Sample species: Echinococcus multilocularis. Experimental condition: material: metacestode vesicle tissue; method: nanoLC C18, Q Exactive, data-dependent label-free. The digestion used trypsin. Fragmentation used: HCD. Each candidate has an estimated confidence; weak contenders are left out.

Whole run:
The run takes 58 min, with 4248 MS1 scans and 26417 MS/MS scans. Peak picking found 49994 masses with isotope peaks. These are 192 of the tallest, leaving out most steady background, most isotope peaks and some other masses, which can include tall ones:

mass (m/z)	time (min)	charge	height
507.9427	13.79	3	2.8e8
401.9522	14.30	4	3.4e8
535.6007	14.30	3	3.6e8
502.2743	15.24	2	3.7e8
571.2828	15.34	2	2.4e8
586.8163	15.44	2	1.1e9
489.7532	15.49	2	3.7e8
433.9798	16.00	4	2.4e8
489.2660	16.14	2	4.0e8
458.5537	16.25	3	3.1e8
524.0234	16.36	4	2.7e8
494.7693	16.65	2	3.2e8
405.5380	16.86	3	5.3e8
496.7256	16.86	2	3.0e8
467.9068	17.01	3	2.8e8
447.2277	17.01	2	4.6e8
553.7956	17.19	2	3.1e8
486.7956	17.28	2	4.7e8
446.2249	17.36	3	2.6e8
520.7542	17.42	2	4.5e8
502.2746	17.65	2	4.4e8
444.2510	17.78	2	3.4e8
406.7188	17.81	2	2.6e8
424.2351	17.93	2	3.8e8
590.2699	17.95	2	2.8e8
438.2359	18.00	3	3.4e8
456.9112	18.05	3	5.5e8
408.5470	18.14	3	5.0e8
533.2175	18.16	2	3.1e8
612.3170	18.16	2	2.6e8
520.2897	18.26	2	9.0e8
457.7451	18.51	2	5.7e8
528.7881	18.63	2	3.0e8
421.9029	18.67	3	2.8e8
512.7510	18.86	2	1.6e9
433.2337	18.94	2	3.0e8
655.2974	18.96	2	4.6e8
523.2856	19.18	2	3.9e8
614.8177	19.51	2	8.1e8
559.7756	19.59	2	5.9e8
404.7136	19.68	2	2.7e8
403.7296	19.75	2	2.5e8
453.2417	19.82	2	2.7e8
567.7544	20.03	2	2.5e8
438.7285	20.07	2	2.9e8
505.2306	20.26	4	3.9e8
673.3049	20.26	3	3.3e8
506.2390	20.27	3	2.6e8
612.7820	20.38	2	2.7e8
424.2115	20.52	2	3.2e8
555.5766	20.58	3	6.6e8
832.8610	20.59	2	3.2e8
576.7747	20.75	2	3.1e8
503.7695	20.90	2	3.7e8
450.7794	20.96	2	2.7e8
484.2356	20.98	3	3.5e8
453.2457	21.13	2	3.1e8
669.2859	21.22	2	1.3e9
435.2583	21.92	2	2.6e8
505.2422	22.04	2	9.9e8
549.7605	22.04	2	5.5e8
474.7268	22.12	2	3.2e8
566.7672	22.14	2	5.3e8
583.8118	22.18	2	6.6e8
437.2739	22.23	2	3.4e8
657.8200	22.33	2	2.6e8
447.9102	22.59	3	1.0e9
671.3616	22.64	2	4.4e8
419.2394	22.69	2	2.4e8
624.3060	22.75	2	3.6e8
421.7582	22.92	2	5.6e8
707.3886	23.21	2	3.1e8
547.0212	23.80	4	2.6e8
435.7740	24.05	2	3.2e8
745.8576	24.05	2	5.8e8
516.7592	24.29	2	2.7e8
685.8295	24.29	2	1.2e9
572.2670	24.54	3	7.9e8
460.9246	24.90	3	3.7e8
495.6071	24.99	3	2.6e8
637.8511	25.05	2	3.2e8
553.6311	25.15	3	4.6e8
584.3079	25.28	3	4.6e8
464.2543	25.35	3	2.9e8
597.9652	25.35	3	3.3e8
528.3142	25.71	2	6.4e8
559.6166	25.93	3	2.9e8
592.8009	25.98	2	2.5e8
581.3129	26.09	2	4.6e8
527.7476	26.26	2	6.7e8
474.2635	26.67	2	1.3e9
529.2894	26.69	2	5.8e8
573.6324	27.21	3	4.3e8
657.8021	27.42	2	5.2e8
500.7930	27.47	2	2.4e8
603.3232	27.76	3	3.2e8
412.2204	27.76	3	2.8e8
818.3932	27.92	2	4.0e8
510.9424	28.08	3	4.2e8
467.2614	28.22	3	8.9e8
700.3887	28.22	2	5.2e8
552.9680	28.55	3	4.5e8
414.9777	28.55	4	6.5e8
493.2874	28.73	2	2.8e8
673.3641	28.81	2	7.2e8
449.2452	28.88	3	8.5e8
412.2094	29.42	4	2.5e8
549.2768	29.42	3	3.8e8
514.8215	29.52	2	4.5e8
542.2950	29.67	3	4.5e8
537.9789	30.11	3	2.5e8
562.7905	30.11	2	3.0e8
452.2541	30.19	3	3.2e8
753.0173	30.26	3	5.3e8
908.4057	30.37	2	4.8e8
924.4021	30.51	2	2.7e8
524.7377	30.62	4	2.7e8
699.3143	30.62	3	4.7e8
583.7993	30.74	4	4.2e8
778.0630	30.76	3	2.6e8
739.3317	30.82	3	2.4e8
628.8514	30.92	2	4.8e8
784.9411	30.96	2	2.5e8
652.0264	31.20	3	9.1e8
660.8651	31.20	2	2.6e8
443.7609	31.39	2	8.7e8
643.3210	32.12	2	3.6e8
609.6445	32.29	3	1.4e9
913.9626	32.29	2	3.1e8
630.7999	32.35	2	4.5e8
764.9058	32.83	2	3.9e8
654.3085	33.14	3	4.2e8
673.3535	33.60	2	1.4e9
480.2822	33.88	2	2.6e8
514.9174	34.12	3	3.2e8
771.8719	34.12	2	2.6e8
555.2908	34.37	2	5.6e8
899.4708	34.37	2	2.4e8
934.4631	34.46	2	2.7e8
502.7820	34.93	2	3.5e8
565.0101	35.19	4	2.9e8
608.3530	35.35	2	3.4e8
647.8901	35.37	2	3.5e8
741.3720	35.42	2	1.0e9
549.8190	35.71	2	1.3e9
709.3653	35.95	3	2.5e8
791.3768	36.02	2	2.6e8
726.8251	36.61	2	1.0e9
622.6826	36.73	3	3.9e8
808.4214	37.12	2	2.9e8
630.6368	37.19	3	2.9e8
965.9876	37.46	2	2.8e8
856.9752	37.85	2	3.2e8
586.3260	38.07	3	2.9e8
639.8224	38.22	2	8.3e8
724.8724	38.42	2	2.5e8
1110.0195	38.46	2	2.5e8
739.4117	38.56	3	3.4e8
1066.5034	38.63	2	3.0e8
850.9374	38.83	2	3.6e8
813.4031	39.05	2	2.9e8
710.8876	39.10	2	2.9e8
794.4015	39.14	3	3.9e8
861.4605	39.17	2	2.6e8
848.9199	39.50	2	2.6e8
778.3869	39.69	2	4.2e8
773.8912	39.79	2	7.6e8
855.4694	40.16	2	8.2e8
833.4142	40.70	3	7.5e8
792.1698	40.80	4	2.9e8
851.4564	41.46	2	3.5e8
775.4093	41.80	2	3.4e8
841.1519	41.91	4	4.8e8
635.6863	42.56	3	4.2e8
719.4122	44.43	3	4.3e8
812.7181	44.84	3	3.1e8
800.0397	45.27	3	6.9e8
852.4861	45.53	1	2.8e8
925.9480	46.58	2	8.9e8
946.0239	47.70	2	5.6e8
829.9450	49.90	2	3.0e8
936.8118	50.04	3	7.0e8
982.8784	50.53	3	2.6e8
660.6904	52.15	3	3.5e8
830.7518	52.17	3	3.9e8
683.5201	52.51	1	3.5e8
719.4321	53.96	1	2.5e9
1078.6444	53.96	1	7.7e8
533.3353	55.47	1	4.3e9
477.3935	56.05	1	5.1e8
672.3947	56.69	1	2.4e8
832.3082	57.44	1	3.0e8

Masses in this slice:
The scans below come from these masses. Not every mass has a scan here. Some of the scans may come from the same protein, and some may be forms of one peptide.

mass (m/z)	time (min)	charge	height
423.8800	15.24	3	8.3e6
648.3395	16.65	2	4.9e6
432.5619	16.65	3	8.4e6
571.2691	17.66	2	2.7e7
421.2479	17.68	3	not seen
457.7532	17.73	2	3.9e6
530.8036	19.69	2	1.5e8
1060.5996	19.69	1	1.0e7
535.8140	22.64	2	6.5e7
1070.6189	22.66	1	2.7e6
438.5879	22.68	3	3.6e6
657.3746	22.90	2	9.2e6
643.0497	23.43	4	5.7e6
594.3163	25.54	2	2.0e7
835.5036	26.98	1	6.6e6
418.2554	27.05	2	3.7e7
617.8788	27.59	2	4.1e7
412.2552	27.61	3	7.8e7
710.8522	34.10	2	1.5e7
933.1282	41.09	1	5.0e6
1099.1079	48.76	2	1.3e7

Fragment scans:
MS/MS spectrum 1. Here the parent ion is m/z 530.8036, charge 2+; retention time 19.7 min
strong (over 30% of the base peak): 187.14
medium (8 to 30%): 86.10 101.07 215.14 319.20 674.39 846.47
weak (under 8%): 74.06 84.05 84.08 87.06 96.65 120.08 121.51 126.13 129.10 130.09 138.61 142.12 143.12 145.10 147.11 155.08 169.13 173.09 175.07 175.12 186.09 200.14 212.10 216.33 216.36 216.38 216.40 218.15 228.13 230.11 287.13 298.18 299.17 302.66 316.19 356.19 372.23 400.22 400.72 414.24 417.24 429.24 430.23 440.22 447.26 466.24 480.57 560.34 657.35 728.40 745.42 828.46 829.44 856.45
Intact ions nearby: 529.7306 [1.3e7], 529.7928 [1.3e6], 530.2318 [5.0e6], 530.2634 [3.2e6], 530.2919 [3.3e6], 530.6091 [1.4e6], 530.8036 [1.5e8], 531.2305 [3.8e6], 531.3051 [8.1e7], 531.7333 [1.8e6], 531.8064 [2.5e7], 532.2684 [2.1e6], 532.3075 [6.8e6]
Peak annotations: 74.06 a1, 84.05 imm(Q-NH3), 84.08 imm(K-NH3), 86.10 imm(L/I), 87.06 imm(N), 101.07 imm(Q), 129.10 y1-H2O, 130.09 y1-NH3, 145.10 int. TA-CO, 147.11 y1, 155.08 int. TA-H2O, 173.09 int. TA, 186.09 int. AN, 187.14 a2, 200.14 y2-H2O, 212.10 int. QT-H2O, 215.14 b2, 218.15 y2, 228.13 int. NI, 230.11 int. QT, 287.13 int. TAN, 298.18 b3-H2O, 299.17 int. ANI, 316.19 b3, 319.20 y3, 356.19 int. NIQ, 400.22 int. LTAN, 429.24 y4-H2O, 430.23 y4-NH3, 447.26 y4, 560.34 y5, 657.35 y6-NH3, 674.39 y6, 728.40 y7-NH3, 745.42 y7, 828.46 y8-H2O, 829.44 y8-NH3, 846.47 y8
First choice: TLTANIQTAK
Certainty: near certain
Source protein: Expressed conserved protein (EmuJ_000756700, A0A068YCT4)

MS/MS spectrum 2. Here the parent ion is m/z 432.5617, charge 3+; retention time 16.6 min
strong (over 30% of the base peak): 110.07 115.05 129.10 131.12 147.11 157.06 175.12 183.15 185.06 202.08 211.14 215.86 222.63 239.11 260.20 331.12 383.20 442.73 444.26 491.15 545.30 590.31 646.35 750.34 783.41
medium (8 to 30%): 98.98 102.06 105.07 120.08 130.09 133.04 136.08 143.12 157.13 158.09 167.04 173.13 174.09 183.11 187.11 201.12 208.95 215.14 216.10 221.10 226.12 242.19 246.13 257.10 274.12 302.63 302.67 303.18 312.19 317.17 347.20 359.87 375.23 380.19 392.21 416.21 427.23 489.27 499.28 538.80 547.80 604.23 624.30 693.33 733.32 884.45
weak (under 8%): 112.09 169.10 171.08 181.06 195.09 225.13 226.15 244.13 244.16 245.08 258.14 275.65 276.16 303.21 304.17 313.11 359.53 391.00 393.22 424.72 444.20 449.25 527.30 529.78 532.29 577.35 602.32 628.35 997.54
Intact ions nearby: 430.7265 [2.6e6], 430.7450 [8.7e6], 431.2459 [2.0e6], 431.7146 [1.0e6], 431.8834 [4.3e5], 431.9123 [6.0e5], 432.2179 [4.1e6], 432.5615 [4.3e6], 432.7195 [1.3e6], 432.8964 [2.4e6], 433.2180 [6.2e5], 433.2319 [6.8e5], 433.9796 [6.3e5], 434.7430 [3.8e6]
Peak annotations: 110.07 imm(H), 112.09 imm(R-NH3), 158.09 y1-NH3, 174.09 a2, 175.12 y1, 185.06 b2-NH3, 202.08 b2, 222.63 y4++, 276.16 y2, 312.19 int. PLT, 347.20 y3, 383.20 y7-H2O++, 392.21 y7++, 427.23 y4-NH3, 442.73 y8++, 444.26 y4, 449.25 int. PLTH, 499.28 y9++, 527.30 y5-H2O, 538.80 y10-H2O++, 545.30 y5, 547.80 y10++, 628.35 y6-H2O, 646.35 y6, 783.41 y7, 884.45 y8, 997.54 y9
First choice: SNPLTHTTPATR
Certainty: near certain
Source protein: Expressed conserved protein (EmuJ_000756700, A0A068YCT4)

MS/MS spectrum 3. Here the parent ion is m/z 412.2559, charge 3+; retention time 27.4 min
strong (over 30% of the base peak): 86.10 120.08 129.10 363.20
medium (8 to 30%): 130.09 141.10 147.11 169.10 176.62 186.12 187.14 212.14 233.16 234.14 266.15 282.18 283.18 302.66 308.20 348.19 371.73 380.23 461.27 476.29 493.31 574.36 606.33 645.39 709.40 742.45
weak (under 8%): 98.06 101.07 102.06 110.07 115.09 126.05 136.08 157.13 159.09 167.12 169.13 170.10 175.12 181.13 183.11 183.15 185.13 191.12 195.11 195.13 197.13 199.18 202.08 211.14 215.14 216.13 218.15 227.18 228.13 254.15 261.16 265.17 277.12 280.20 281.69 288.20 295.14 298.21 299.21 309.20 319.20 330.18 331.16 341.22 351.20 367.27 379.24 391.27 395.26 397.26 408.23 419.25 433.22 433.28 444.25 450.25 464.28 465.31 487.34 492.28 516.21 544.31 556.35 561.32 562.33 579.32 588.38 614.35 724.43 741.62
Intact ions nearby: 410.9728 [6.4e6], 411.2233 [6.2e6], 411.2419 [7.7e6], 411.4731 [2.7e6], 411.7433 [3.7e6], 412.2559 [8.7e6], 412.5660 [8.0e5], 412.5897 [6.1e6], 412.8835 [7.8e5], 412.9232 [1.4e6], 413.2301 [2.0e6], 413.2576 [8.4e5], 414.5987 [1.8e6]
Peak annotations: 86.10 imm(L/I), 129.10 y1-H2O, 130.09 y1-NH3, 147.11 y1, 157.13 int. AL-CO, 167.12 int. PP-CO, 169.10 b2-NH3, 183.15 int. PI-CO, 185.13 int. AL, 186.12 b2, 195.11 int. PP, 199.18 int. LL-CO, 202.08 int. NS, 211.14 int. PI, 216.13 y2-H2O, 227.18 int. LL, 228.13 int. LN, 234.14 y2, 265.17 b3-H2O, 266.15 b3-NH3, 282.18 int. IPA, 283.18 b3, 298.21 int. ALL, 308.20 int. PPI, 330.18 y3-H2O, 331.16 y3-NH3, 341.22 int. LLN, 348.19 y3, 363.20 b4-NH3, 371.73 y7++, 379.24 b8-NH3++, 380.23 b4, 395.26 int. IPAL, 461.27 y4, 465.31 a5, 476.29 b5-NH3, 493.31 b5, 556.35 y5-H2O, 574.36 y5, 645.39 y6, 724.43 y7-H2O, 742.45 y7
First choice: GKPPIPALLNSK
Certainty: near certain
Source protein: Expressed conserved protein (EmuJ_000756700, A0A068YCT4)

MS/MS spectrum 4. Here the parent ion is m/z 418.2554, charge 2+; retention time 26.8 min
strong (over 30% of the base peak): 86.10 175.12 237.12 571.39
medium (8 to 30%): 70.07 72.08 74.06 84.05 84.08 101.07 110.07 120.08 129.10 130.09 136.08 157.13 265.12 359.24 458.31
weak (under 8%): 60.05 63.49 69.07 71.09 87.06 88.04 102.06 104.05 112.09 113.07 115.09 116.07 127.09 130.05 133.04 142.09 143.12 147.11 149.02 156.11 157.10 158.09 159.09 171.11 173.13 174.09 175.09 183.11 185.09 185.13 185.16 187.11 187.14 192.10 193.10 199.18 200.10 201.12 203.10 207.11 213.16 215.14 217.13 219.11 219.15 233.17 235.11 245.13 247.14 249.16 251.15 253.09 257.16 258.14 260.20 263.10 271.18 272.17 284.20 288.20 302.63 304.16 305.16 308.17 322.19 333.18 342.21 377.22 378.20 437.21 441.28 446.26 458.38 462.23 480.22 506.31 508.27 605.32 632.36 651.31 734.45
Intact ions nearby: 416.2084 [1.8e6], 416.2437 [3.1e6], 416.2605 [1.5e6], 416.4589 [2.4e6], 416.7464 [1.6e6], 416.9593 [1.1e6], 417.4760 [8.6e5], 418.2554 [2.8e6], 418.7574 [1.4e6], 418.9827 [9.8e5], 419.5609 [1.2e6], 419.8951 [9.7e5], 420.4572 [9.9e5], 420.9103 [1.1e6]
Peak annotations: 72.08 imm(V), 74.06 a1, 86.10 imm(L/I), 112.09 imm(R-NH3), 136.08 imm(Y), 143.12 int. VA-CO, 157.13 int. AL-CO, 158.09 y1-NH3, 171.11 int. VA, 175.12 y1, 185.13 int. AL, 185.16 int. IV-CO, 213.16 int. IV, 237.12 a2, 265.12 b2, 271.18 y2-NH3, 284.20 int. IVA, 288.20 y2, 342.21 y3-NH3, 359.24 y3, 378.20 b3, 441.28 y4-NH3, 458.31 y4, 571.39 y5
First choice: TYIVALR
Certainty: near certain
Source protein: Expressed conserved protein (EmuJ_000756700, A0A068YCT4)

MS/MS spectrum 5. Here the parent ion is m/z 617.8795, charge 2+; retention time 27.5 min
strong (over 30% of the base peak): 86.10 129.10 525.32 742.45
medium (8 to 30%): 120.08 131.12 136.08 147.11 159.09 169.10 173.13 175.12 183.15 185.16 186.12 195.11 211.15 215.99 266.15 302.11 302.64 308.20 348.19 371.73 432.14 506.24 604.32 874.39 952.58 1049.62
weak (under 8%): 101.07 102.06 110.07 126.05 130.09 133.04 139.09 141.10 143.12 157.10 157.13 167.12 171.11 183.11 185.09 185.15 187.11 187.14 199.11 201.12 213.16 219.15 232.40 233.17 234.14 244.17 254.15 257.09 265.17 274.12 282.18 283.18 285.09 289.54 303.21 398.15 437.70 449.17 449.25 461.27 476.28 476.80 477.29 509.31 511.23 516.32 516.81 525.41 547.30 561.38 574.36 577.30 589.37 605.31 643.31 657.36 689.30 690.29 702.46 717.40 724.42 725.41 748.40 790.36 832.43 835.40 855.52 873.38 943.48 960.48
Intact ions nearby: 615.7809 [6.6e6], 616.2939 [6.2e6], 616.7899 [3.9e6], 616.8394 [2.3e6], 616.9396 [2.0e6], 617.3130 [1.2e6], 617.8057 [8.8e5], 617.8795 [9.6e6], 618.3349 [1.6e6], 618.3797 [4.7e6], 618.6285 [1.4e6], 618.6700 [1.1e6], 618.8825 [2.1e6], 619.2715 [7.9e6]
The same neutral mass as scan 3, at another charge and at about the same time. The peaks in common include that scan's b3, y1, y2, y3, y4, y5, y7 and y7++.
Peak annotations: 86.10 imm(L/I), 129.10 y1-H2O, 130.09 y1-NH3, 147.11 y1, 167.12 int. PP-CO, 169.10 b2-NH3, 183.15 int. PI-CO, 186.12 b2, 195.11 int. PP, 211.15 int. PI, 234.14 y2, 265.17 b3-H2O, 266.15 b3-NH3, 282.18 int. IPA, 283.18 b3, 308.20 int. PPI, 348.19 y3, 371.73 y7++, 461.27 y4, 476.80 y9++, 509.31 int. PALLN, 516.32 y10-H2O++, 516.81 y10-NH3++, 525.32 y10++, 574.36 y5, 589.37 y11++, 742.45 y7, 855.52 y8, 952.58 y9
First choice: GKPPIPALLNSK
Certainty: near certain
Source protein: Expressed conserved protein (EmuJ_000756700, A0A068YCT4)

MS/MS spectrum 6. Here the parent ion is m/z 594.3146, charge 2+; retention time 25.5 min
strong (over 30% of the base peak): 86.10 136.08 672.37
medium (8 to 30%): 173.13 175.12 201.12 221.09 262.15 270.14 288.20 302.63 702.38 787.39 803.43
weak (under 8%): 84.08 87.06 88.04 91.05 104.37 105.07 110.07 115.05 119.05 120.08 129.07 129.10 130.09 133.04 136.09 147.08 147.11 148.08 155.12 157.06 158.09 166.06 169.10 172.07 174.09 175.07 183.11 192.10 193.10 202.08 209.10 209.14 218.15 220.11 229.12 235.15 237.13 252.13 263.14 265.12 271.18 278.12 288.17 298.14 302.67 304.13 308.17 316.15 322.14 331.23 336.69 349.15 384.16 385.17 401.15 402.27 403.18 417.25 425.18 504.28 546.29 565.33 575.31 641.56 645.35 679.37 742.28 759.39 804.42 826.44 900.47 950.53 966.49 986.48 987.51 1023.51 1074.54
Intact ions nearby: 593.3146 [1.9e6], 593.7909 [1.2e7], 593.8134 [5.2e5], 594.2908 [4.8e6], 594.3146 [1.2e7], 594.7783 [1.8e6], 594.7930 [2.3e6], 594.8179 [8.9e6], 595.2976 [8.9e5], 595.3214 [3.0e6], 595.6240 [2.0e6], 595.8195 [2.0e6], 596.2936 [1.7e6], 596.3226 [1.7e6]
Peak annotations: 86.10 imm(L/I), 88.04 imm(D), 158.09 y1-NH3, 173.13 a2, 175.12 y1, 183.11 b2-H2O, 201.12 b2, 262.15 y2, 270.14 b3-H2O, 298.14 int. SLD-H2O, 316.15 int. SLD, 336.69 y6++, 504.28 y4, 575.31 y5, 672.37 y6, 787.39 y7, 900.47 y8, 987.51 y9, 1074.54 y10
First choice: ISSLDPALESR
Certainty: near certain
Source protein: Expressed conserved protein (EmuJ_000756700, A0A068YCT4)
Likely interfering peptide: YGYTGVEEIR, 2+, precursor 593.79. Ions: 221.09 b2, 288.20 y2, 384.16 b3, 417.25 y3, 546.29 y4, 645.35 y5, 702.38 y6, 803.43 y7, 966.49 y8, 1023.51 y9

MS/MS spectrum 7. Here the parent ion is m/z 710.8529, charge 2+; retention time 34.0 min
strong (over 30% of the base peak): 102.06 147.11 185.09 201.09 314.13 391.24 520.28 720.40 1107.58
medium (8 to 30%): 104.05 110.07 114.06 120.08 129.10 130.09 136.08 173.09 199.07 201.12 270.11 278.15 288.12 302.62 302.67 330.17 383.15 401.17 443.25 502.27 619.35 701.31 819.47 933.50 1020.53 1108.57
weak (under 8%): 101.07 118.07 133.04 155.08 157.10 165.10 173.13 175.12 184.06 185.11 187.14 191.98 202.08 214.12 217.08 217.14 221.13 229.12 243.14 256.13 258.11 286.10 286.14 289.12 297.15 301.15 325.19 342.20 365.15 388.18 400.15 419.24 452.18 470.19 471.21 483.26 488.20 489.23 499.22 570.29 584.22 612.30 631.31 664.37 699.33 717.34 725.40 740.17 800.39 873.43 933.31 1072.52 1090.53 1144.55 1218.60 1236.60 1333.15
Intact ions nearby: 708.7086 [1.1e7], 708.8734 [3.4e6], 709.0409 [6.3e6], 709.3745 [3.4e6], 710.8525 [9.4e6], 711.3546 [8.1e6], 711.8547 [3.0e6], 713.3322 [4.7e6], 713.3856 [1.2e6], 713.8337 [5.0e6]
Peak annotations: 102.06 imm(E), 104.05 imm(M), 114.06 b1, 129.10 y1-H2O, 130.09 y1-NH3, 147.11 y1, 157.10 a2, 173.09 int. AE-CO, 185.09 b2, 199.07 int. ES-H2O, 201.09 int. AE, 202.08 int. SN, 214.12 int. NV, 217.08 int. ES, 229.12 int. VE, 243.14 int. EL, 270.11 int. AES-H2O, 278.15 y2, 286.14 a3, 288.12 int. AES, 289.12 int. SSN, 301.15 int. SNV, 314.13 b3, 330.17 int. TVE, 342.20 int. VEL, 383.15 b4-H2O, 388.18 int. SSNV, 391.24 y3, 401.17 b4, 443.25 int. TVEL, 470.19 b5-H2O, 488.20 b5, 502.27 y4-H2O, 520.28 y4, 584.22 b6-H2O, 619.35 y5, 701.31 b7, 720.40 y6, 819.47 y7, 933.50 y8, 1020.53 y9, 1090.53 y10-NH3, 1107.58 y10, 1218.60 y11-H2O, 1236.60 y11
First choice: [+42.0106]-AAESSNVTVELMK
Certainty: near certain
Source protein: Expressed conserved protein (EmuJ_000756700, A0A068YCT4)

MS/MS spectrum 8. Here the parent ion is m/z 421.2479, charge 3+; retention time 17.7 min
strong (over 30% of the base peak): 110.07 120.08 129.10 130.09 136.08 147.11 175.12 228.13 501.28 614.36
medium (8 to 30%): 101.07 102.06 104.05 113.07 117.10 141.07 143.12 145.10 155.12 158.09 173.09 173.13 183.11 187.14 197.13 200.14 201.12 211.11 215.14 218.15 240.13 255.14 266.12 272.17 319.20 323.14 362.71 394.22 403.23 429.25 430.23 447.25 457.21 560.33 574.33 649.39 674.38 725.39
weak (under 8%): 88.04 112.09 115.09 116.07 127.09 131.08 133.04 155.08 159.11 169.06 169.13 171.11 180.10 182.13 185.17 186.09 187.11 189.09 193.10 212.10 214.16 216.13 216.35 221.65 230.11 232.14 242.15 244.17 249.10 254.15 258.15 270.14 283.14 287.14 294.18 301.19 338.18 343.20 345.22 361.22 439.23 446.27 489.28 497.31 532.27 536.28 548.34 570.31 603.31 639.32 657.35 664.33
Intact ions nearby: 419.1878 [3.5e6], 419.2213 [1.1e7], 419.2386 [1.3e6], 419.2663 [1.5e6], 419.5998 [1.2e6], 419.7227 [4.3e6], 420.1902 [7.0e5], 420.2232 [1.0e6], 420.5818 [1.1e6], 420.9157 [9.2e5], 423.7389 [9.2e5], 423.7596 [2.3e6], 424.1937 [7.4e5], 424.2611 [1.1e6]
Peak annotations: 101.07 imm(Q), 129.10 y1-H2O, 130.09 y1-NH3, 147.11 y1, 182.13 b2-H2O, 183.11 b2-NH3, 200.14 b2, 201.12 y2-NH3, 218.15 y2, 287.14 int. TAN, 301.19 b3, 319.20 y3, 429.25 y4-H2O, 430.23 y4-NH3, 447.25 y4, 497.31 b5-H2O, 657.35 y6-NH3, 674.38 y6
First choice: AKTLTANIQTAK at M+2
Certainty: very likely
Source protein: Expressed conserved protein (EmuJ_000756700, A0A068YCT4)

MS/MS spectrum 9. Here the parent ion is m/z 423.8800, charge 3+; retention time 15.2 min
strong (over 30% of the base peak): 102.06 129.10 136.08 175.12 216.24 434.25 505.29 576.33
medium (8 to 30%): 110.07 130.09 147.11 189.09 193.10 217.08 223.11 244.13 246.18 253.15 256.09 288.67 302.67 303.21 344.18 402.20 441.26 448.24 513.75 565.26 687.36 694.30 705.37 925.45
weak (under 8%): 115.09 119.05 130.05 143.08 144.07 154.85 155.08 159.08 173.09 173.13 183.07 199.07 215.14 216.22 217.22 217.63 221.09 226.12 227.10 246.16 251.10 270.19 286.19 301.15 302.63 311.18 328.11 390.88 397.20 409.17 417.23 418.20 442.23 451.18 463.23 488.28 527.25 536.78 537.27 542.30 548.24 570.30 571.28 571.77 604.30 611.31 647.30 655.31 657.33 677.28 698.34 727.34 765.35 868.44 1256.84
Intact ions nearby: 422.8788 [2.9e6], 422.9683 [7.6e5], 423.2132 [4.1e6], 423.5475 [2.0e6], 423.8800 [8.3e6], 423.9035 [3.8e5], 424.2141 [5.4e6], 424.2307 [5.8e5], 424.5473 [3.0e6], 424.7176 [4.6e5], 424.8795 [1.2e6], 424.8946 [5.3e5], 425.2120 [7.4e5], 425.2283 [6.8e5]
Peak annotations: 102.06 imm(E), 115.09 int. AA-CO, 136.08 imm(Y), 143.08 int. AA, 159.08 int. TG, 173.09 b3++, 175.12 y1, 189.09 int. DT-CO, 193.10 int. GY-CO, 199.07 int. DT-H2O, 217.08 int. DT, 217.63 y3++, 221.09 int. GY, 226.12 b2-H2O, 227.10 b2-NH3, 244.13 b2, 253.15 y4++, 286.19 y2-NH3, 288.67 y5++, 303.21 y2, 344.18 y6-H2O++, 402.20 b4, 417.23 y3-NH3, 418.20 prec-NH3+++, 434.25 y3, 463.23 y8++, 505.29 y4, 513.75 y9++, 548.24 b5-NH3, 565.26 b5, 571.28 y10++, 576.33 y5, 677.28 b6-NH3, 687.36 y6-H2O, 694.30 b6, 705.37 y6, 765.35 b7, 868.44 y7, 925.45 y8
First choice: KDTGYEAAMKR
Certainty: near certain
Source protein: Expressed conserved protein (EmuJ_000756700, A0A068YCT4)

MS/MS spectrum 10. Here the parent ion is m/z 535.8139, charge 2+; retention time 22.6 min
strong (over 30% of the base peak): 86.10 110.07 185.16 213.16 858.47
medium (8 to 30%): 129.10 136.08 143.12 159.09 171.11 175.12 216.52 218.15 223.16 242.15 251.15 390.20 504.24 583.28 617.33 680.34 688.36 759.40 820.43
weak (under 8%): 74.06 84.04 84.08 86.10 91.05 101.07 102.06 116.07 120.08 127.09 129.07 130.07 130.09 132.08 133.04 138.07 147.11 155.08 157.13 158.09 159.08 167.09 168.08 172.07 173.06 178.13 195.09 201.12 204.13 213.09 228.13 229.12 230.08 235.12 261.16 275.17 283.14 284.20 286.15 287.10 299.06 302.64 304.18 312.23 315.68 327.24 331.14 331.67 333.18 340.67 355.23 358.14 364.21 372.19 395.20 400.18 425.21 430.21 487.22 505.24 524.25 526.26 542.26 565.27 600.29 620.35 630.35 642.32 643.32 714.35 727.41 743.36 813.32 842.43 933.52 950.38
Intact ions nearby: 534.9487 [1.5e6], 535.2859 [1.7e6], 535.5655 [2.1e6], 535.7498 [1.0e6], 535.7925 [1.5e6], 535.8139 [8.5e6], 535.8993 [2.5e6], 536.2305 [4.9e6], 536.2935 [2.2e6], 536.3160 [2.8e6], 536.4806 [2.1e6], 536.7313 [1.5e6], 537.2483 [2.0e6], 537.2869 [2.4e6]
Peak annotations: 84.08 imm(K-NH3), 86.10 imm(L/I), 129.10 y1-H2O, 130.09 y1-NH3, 143.12 int. VA-CO, 147.11 y1, 171.11 int. VA, 172.07 int. NG, 173.06 int. GD, 185.16 a2, 201.12 y2-NH3, 213.16 b2, 218.15 y2, 228.13 int. IN, 242.15 int. VAA, 284.20 int. IVA, 287.10 int. NGD, 312.23 b3, 333.18 y3, 355.23 int. IVAA, 358.14 int. NGDA, 372.19 y4-H2O, 390.20 y4, 400.18 int. INGD, 487.22 y5-NH3, 504.24 y5, 600.29 y6-NH3, 617.33 y6, 688.36 y7, 759.40 y8, 858.47 y9
First choice: VIVAAINGDAK
Certainty: near certain
Source protein: Expressed conserved protein (EmuJ_000756700, A0A068YCT4)

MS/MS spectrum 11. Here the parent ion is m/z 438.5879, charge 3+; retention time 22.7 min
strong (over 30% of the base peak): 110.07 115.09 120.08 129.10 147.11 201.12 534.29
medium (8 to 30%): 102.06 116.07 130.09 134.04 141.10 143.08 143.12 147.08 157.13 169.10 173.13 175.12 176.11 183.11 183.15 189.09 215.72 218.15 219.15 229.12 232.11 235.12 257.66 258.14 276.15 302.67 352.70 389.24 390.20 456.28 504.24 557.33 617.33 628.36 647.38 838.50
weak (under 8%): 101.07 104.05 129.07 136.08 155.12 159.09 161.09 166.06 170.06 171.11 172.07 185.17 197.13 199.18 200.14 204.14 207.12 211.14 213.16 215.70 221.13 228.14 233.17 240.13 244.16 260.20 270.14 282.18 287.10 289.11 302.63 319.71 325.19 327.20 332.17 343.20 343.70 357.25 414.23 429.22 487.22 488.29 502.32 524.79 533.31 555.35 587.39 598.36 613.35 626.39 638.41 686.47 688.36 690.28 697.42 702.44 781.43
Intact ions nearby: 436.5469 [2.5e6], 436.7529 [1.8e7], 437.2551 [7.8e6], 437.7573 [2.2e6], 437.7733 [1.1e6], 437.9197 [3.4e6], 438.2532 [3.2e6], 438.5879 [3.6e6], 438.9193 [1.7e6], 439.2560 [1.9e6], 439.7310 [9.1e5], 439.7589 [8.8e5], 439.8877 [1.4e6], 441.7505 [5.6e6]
Relative to scan 10, the neutral mass is about 243.13 Da heavier. Shared peaks include that scan's y1, y2, y4, y5, y6 and y7. Moved by the same mass: scan 10's b2 to 456.28 (b4 here), b3 to 555.35 (b5 here).
Peak annotations: 129.10 y1-H2O, 130.09 y1-NH3, 147.11 y1, 200.14 y2-H2O, 201.12 y2-NH3, 218.15 y2, 287.10 int. NGD, 325.19 b3-H2O, 343.20 b3, 390.20 y4, 456.28 b4, 487.22 y5-NH3, 504.24 y5, 555.35 b5, 617.33 y6, 626.39 b6, 688.36 y7, 697.42 b7
First choice: DKVIVAAINGDAK
Certainty: near certain
Source protein: Expressed conserved protein (EmuJ_000756700, A0A068YCT4)

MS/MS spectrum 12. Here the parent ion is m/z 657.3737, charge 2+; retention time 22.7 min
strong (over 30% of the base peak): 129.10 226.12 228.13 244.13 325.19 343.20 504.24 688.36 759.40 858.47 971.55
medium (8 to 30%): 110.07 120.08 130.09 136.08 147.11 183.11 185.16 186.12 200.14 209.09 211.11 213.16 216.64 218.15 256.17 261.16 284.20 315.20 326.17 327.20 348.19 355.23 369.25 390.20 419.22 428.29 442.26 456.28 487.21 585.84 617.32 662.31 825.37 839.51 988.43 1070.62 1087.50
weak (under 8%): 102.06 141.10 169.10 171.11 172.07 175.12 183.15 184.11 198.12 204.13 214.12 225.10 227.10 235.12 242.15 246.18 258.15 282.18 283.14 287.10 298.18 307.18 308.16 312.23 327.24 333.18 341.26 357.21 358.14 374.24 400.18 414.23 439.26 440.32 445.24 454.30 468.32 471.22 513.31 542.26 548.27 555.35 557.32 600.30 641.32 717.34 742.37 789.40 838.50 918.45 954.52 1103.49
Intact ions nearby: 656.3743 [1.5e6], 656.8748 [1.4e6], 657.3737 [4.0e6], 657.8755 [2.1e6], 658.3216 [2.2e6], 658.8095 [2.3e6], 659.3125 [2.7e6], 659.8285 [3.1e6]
Same neutral mass as scan 11, at another charge and at about the same time. Shared peaks include that scan's b4, b5, y1, y2, y4, y5, y6 and y7.
Peak annotations: 129.10 y1-H2O, 130.09 y1-NH3, 147.11 y1, 171.11 int. VA, 172.07 int. NG, 185.16 int. VI-CO, 200.14 y2-H2O, 213.16 int. VI, 218.15 y2, 226.12 b2-H2O, 227.10 b2-NH3, 242.15 int. VAA, 244.13 b2, 256.17 int. AAI, 284.20 int. IVA, 287.10 int. NGD, 312.23 int. VIV, 315.20 a3, 325.19 b3-H2O, 326.17 b3-NH3, 333.18 y3, 341.26 int. KVI, 343.20 b3, 355.23 int. IVAA, 358.14 int. NGDA, 390.20 y4, 400.18 int. INGD, 428.29 a4, 439.26 b4-NH3, 440.32 int. KVIV, 456.28 b4, 487.21 y5-NH3, 504.24 y5, 555.35 b5, 600.30 y6-NH3, 617.32 y6, 688.36 y7, 742.37 y8-NH3, 759.40 y8, 858.47 y9, 954.52 y10-NH3, 971.55 y10, 1070.62 y11
First choice: DKVIVAAINGDAK
Certainty: near certain
Source protein: Expressed conserved protein (EmuJ_000756700, A0A068YCT4)
Likely interfering peptide: INVYYNEASGGK, 2+, precursor 657.82. Ions: 204.13 y2, 228.13 b2, 261.16 y3, 327.20 b3, 348.19 y4, 419.22 y5, 548.27 y6, 662.31 y7, 825.37 y8, 988.43 y9, 1087.50 y10

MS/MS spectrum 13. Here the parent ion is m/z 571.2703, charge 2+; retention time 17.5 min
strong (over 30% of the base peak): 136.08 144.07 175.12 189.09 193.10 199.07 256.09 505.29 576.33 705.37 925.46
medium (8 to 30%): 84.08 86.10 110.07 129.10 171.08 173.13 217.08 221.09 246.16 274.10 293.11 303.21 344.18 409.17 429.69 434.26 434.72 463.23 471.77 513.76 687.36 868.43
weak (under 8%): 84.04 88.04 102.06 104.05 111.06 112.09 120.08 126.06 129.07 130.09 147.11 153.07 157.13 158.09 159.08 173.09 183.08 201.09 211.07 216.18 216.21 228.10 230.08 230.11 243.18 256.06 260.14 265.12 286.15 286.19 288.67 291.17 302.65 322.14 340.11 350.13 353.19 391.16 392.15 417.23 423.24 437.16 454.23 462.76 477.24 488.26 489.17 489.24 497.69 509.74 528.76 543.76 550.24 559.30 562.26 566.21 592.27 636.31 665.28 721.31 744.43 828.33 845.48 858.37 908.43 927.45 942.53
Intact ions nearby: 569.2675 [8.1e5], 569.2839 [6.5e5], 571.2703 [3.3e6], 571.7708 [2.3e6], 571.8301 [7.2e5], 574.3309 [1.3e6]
Compared with scan 9, the neutral mass is about 128.09 Da lighter. Shared peaks include scan 9's y4, y5, y5++, y6, y7, y8, y8++ and y9++. Moved by the same mass: scan 9's b4 to 274.10 (b3 here), b5 to 437.16 (b4 here), b6 to 566.21 (b5 here).
Peak annotations: 84.04 imm(E-H2O), 84.08 imm(K-NH3), 88.04 a1, 102.06 imm(E), 104.05 imm(M), 112.09 imm(R-NH3), 136.08 imm(Y), 158.09 y1-NH3, 159.08 int. TG, 175.12 y1, 189.09 a2, 193.10 int. GY-CO, 199.07 b2-H2O, 217.08 b2, 221.09 int. GY, 256.09 b3-H2O, 260.14 int. MK, 265.12 int. YE-CO, 274.10 b3, 286.19 y2-NH3, 288.67 y5++, 293.11 int. YE, 303.21 y2, 322.14 int. TGY, 344.18 y6-H2O++, 350.13 int. GYE, 353.19 y6++, 409.17 a4, 417.23 y3-NH3, 434.26 y3, 434.72 y7++, 437.16 b4, 454.23 y8-H2O++, 463.23 y8++, 505.29 y4, 513.76 y9++, 559.30 y5-NH3, 562.26 prec-H2O++, 566.21 b5, 576.33 y5, 687.36 y6-H2O, 705.37 y6, 868.43 y7, 908.43 y8-NH3, 925.46 y8
First choice: DTGYEAAMKR
Certainty: near certain
Source protein: Expressed conserved protein (EmuJ_000756700, A0A068YCT4)
Likely interfering peptide: EALYDGSDGSK, 2+, precursor 571.26. Ions: 147.11 y1, 201.09 b2, 291.17 y3, 550.24 y6, 665.28 y7, 828.33 y8

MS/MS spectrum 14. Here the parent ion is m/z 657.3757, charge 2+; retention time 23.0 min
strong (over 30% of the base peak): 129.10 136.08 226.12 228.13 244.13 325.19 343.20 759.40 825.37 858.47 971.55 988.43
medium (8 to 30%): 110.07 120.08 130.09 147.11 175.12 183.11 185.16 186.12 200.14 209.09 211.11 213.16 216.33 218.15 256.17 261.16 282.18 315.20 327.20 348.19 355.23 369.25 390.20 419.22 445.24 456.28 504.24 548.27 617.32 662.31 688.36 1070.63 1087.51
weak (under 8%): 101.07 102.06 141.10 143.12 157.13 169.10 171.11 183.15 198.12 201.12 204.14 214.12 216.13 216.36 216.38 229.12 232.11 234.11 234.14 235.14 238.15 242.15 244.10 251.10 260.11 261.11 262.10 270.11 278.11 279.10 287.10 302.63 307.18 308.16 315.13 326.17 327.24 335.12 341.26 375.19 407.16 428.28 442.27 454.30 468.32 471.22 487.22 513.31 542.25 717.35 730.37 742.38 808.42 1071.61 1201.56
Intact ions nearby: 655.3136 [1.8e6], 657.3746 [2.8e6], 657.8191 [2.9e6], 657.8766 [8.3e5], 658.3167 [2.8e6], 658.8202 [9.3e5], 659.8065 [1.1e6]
Same precursor as scan 12 and at about the same time. The peaks in common include scan 12's y4, y5, y6, y7, y8, y9, y10 and y11.
Peak annotations: 129.10 y1-H2O, 130.09 y1-NH3, 147.11 y1, 200.14 y2-H2O, 201.12 y2-NH3, 216.13 a2, 218.15 y2, 226.12 b2-H2O, 242.15 int. VAA, 244.13 b2, 256.17 int. AAI, 287.10 int. NGD, 315.20 a3, 325.19 b3-H2O, 326.17 b3-NH3, 341.26 int. KVI, 343.20 b3, 355.23 int. IVAA, 390.20 y4, 428.28 a4, 456.28 b4, 487.22 y5-NH3, 504.24 y5, 617.32 y6, 688.36 y7, 742.38 y8-NH3, 759.40 y8, 858.47 y9, 971.55 y10, 1070.63 y11
First choice: DKVIVAAINGDAK
Certainty: near certain
Source protein: Expressed conserved protein (EmuJ_000756700, A0A068YCT4)
Likely interfering peptide: INVYYNEASGGK, 2+, precursor 657.82. Ions: 204.14 y2, 228.13 b2, 261.16 y3, 327.20 b3, 348.19 y4, 419.22 y5, 548.27 y6, 662.31 y7, 825.37 y8, 988.43 y9, 1087.51 y10

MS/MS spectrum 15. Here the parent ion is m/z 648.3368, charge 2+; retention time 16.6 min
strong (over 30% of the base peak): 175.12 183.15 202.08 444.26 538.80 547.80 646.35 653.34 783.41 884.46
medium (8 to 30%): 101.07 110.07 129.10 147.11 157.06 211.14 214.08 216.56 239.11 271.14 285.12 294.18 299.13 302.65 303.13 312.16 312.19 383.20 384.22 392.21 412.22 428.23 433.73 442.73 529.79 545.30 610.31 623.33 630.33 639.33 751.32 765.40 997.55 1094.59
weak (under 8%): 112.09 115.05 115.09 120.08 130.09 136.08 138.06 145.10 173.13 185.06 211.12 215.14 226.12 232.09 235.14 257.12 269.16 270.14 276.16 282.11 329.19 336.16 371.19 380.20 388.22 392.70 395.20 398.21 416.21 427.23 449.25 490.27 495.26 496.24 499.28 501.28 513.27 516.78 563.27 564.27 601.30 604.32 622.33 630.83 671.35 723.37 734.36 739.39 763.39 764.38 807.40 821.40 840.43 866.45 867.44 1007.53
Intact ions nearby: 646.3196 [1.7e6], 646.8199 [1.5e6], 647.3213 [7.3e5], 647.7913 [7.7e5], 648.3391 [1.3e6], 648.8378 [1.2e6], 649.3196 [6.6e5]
The same neutral mass as scan 2, in a different charge state and at about the same time. The peaks in common include that scan's y6, y7, y7++, y8, y8++, y9, y9++ and y10++.
Peak annotations: 110.07 imm(H), 112.09 imm(R-NH3), 175.12 y1, 183.15 int. PL-CO, 185.06 b2-NH3, 202.08 b2, 211.14 int. PL, 215.14 int. LT, 239.11 int. TH, 270.14 int. TPA, 271.14 a3, 276.16 y2, 282.11 b3-NH3, 294.18 int. PLT-H2O, 299.13 b3, 312.19 int. PLT, 329.19 y3-H2O, 371.19 int. TTPA, 383.20 y7-H2O++, 384.22 a4, 392.21 y7++, 395.20 b4-NH3, 412.22 b4, 427.23 y4-NH3, 433.73 y8-H2O++, 442.73 y8++, 444.26 y4, 449.25 int. PLTH, 490.27 y9-H2O++, 495.26 b5-H2O, 496.24 b5-NH3, 499.28 y9++, 513.27 b5, 538.80 y10-H2O++, 545.30 y5, 547.80 y10++, 639.33 prec-H2O++, 646.35 y6, 765.40 y7-H2O, 783.41 y7, 866.45 y8-H2O, 867.44 y8-NH3, 884.46 y8, 997.55 y9, 1094.59 y10
First choice: SNPLTHTTPATR
Certainty: near certain
Source protein: Expressed conserved protein (EmuJ_000756700, A0A068YCT4)

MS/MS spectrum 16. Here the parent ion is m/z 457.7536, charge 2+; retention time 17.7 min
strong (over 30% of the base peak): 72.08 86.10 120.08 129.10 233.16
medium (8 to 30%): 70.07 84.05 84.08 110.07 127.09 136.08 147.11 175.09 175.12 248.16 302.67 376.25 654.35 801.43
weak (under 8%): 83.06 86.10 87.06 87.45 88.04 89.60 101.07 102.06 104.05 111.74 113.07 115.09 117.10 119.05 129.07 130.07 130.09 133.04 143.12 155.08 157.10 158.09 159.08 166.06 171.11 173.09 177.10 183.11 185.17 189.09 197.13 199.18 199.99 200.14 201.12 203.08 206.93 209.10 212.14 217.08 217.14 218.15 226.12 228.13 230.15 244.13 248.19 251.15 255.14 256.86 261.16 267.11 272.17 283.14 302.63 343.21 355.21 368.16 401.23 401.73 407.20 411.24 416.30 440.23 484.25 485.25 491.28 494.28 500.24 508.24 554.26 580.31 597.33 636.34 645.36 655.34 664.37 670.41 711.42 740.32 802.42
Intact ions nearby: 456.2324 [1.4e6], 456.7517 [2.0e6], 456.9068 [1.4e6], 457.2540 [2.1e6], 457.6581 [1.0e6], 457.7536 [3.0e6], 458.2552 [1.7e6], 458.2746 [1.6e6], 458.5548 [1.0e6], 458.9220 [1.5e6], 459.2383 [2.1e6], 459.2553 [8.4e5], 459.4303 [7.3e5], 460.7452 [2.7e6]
Peak annotations: 84.08 imm(K-NH3), 86.10 imm(L/I), 88.04 imm(D), 120.08 imm(F), 129.10 y1-H2O, 130.09 y1-NH3, 136.08 imm(Y), 147.11 y1, 230.15 y2-H2O, 233.16 a2, 248.16 y2, 261.16 b2, 376.25 y3, 407.20 int. YDK, 491.28 y4, 508.24 int. YDKT, 554.26 int. FYDK, 636.34 y5-H2O, 654.35 y5, 801.43 y6
First choice: LFYDKTK
Certainty: near certain
Source protein: Expressed conserved protein (EmuJ_000756700, A0A068YCT4)

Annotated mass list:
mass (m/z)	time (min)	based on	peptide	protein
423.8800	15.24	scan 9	KDTGYEAAMKR	Expressed conserved protein (A0A068YCT4)
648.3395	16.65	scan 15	SNPLTHTTPATR	Expressed conserved protein (A0A068YCT4)
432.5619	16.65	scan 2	SNPLTHTTPATR	Expressed conserved protein (A0A068YCT4)
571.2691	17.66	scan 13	DTGYEAAMKR	Expressed conserved protein (A0A068YCT4)
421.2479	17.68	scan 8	AKTLTANIQTAK at M+2	Expressed conserved protein (A0A068YCT4)
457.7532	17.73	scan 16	LFYDKTK	Expressed conserved protein (A0A068YCT4)
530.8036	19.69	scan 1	TLTANIQTAK	Expressed conserved protein (A0A068YCT4)
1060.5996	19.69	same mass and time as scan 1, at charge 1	TLTANIQTAK	Expressed conserved protein (A0A068YCT4)
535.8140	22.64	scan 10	VIVAAINGDAK	Expressed conserved protein (A0A068YCT4)
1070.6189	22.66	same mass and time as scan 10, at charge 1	VIVAAINGDAK	Expressed conserved protein (A0A068YCT4)
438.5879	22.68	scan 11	DKVIVAAINGDAK	Expressed conserved protein (A0A068YCT4)
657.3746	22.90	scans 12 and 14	DKVIVAAINGDAK	Expressed conserved protein (A0A068YCT4)
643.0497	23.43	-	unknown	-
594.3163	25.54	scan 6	ISSLDPALESR	Expressed conserved protein (A0A068YCT4)
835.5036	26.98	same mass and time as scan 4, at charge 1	TYIVALR	Expressed conserved protein (A0A068YCT4)
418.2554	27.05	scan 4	TYIVALR	Expressed conserved protein (A0A068YCT4)
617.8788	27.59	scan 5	GKPPIPALLNSK	Expressed conserved protein (A0A068YCT4)
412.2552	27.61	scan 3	GKPPIPALLNSK	Expressed conserved protein (A0A068YCT4)
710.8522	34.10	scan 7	[+42.0106]-AAESSNVTVELMK	Expressed conserved protein (A0A068YCT4)
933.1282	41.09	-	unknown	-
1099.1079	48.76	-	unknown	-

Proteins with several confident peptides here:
- Scans 1, 2, 3, 4, 5, 6, 7, 8, 9, 10, 11, 12, 13, 14, 15 and 16: 12 peptides of Expressed conserved protein (EmuJ_000756700, A0A068YCT4). These scans cover residues 2-14, 20-30, 40-51, 59-70, 81-93, 96-102, 111-117, 231-242 and 265-275 of its 491 residues.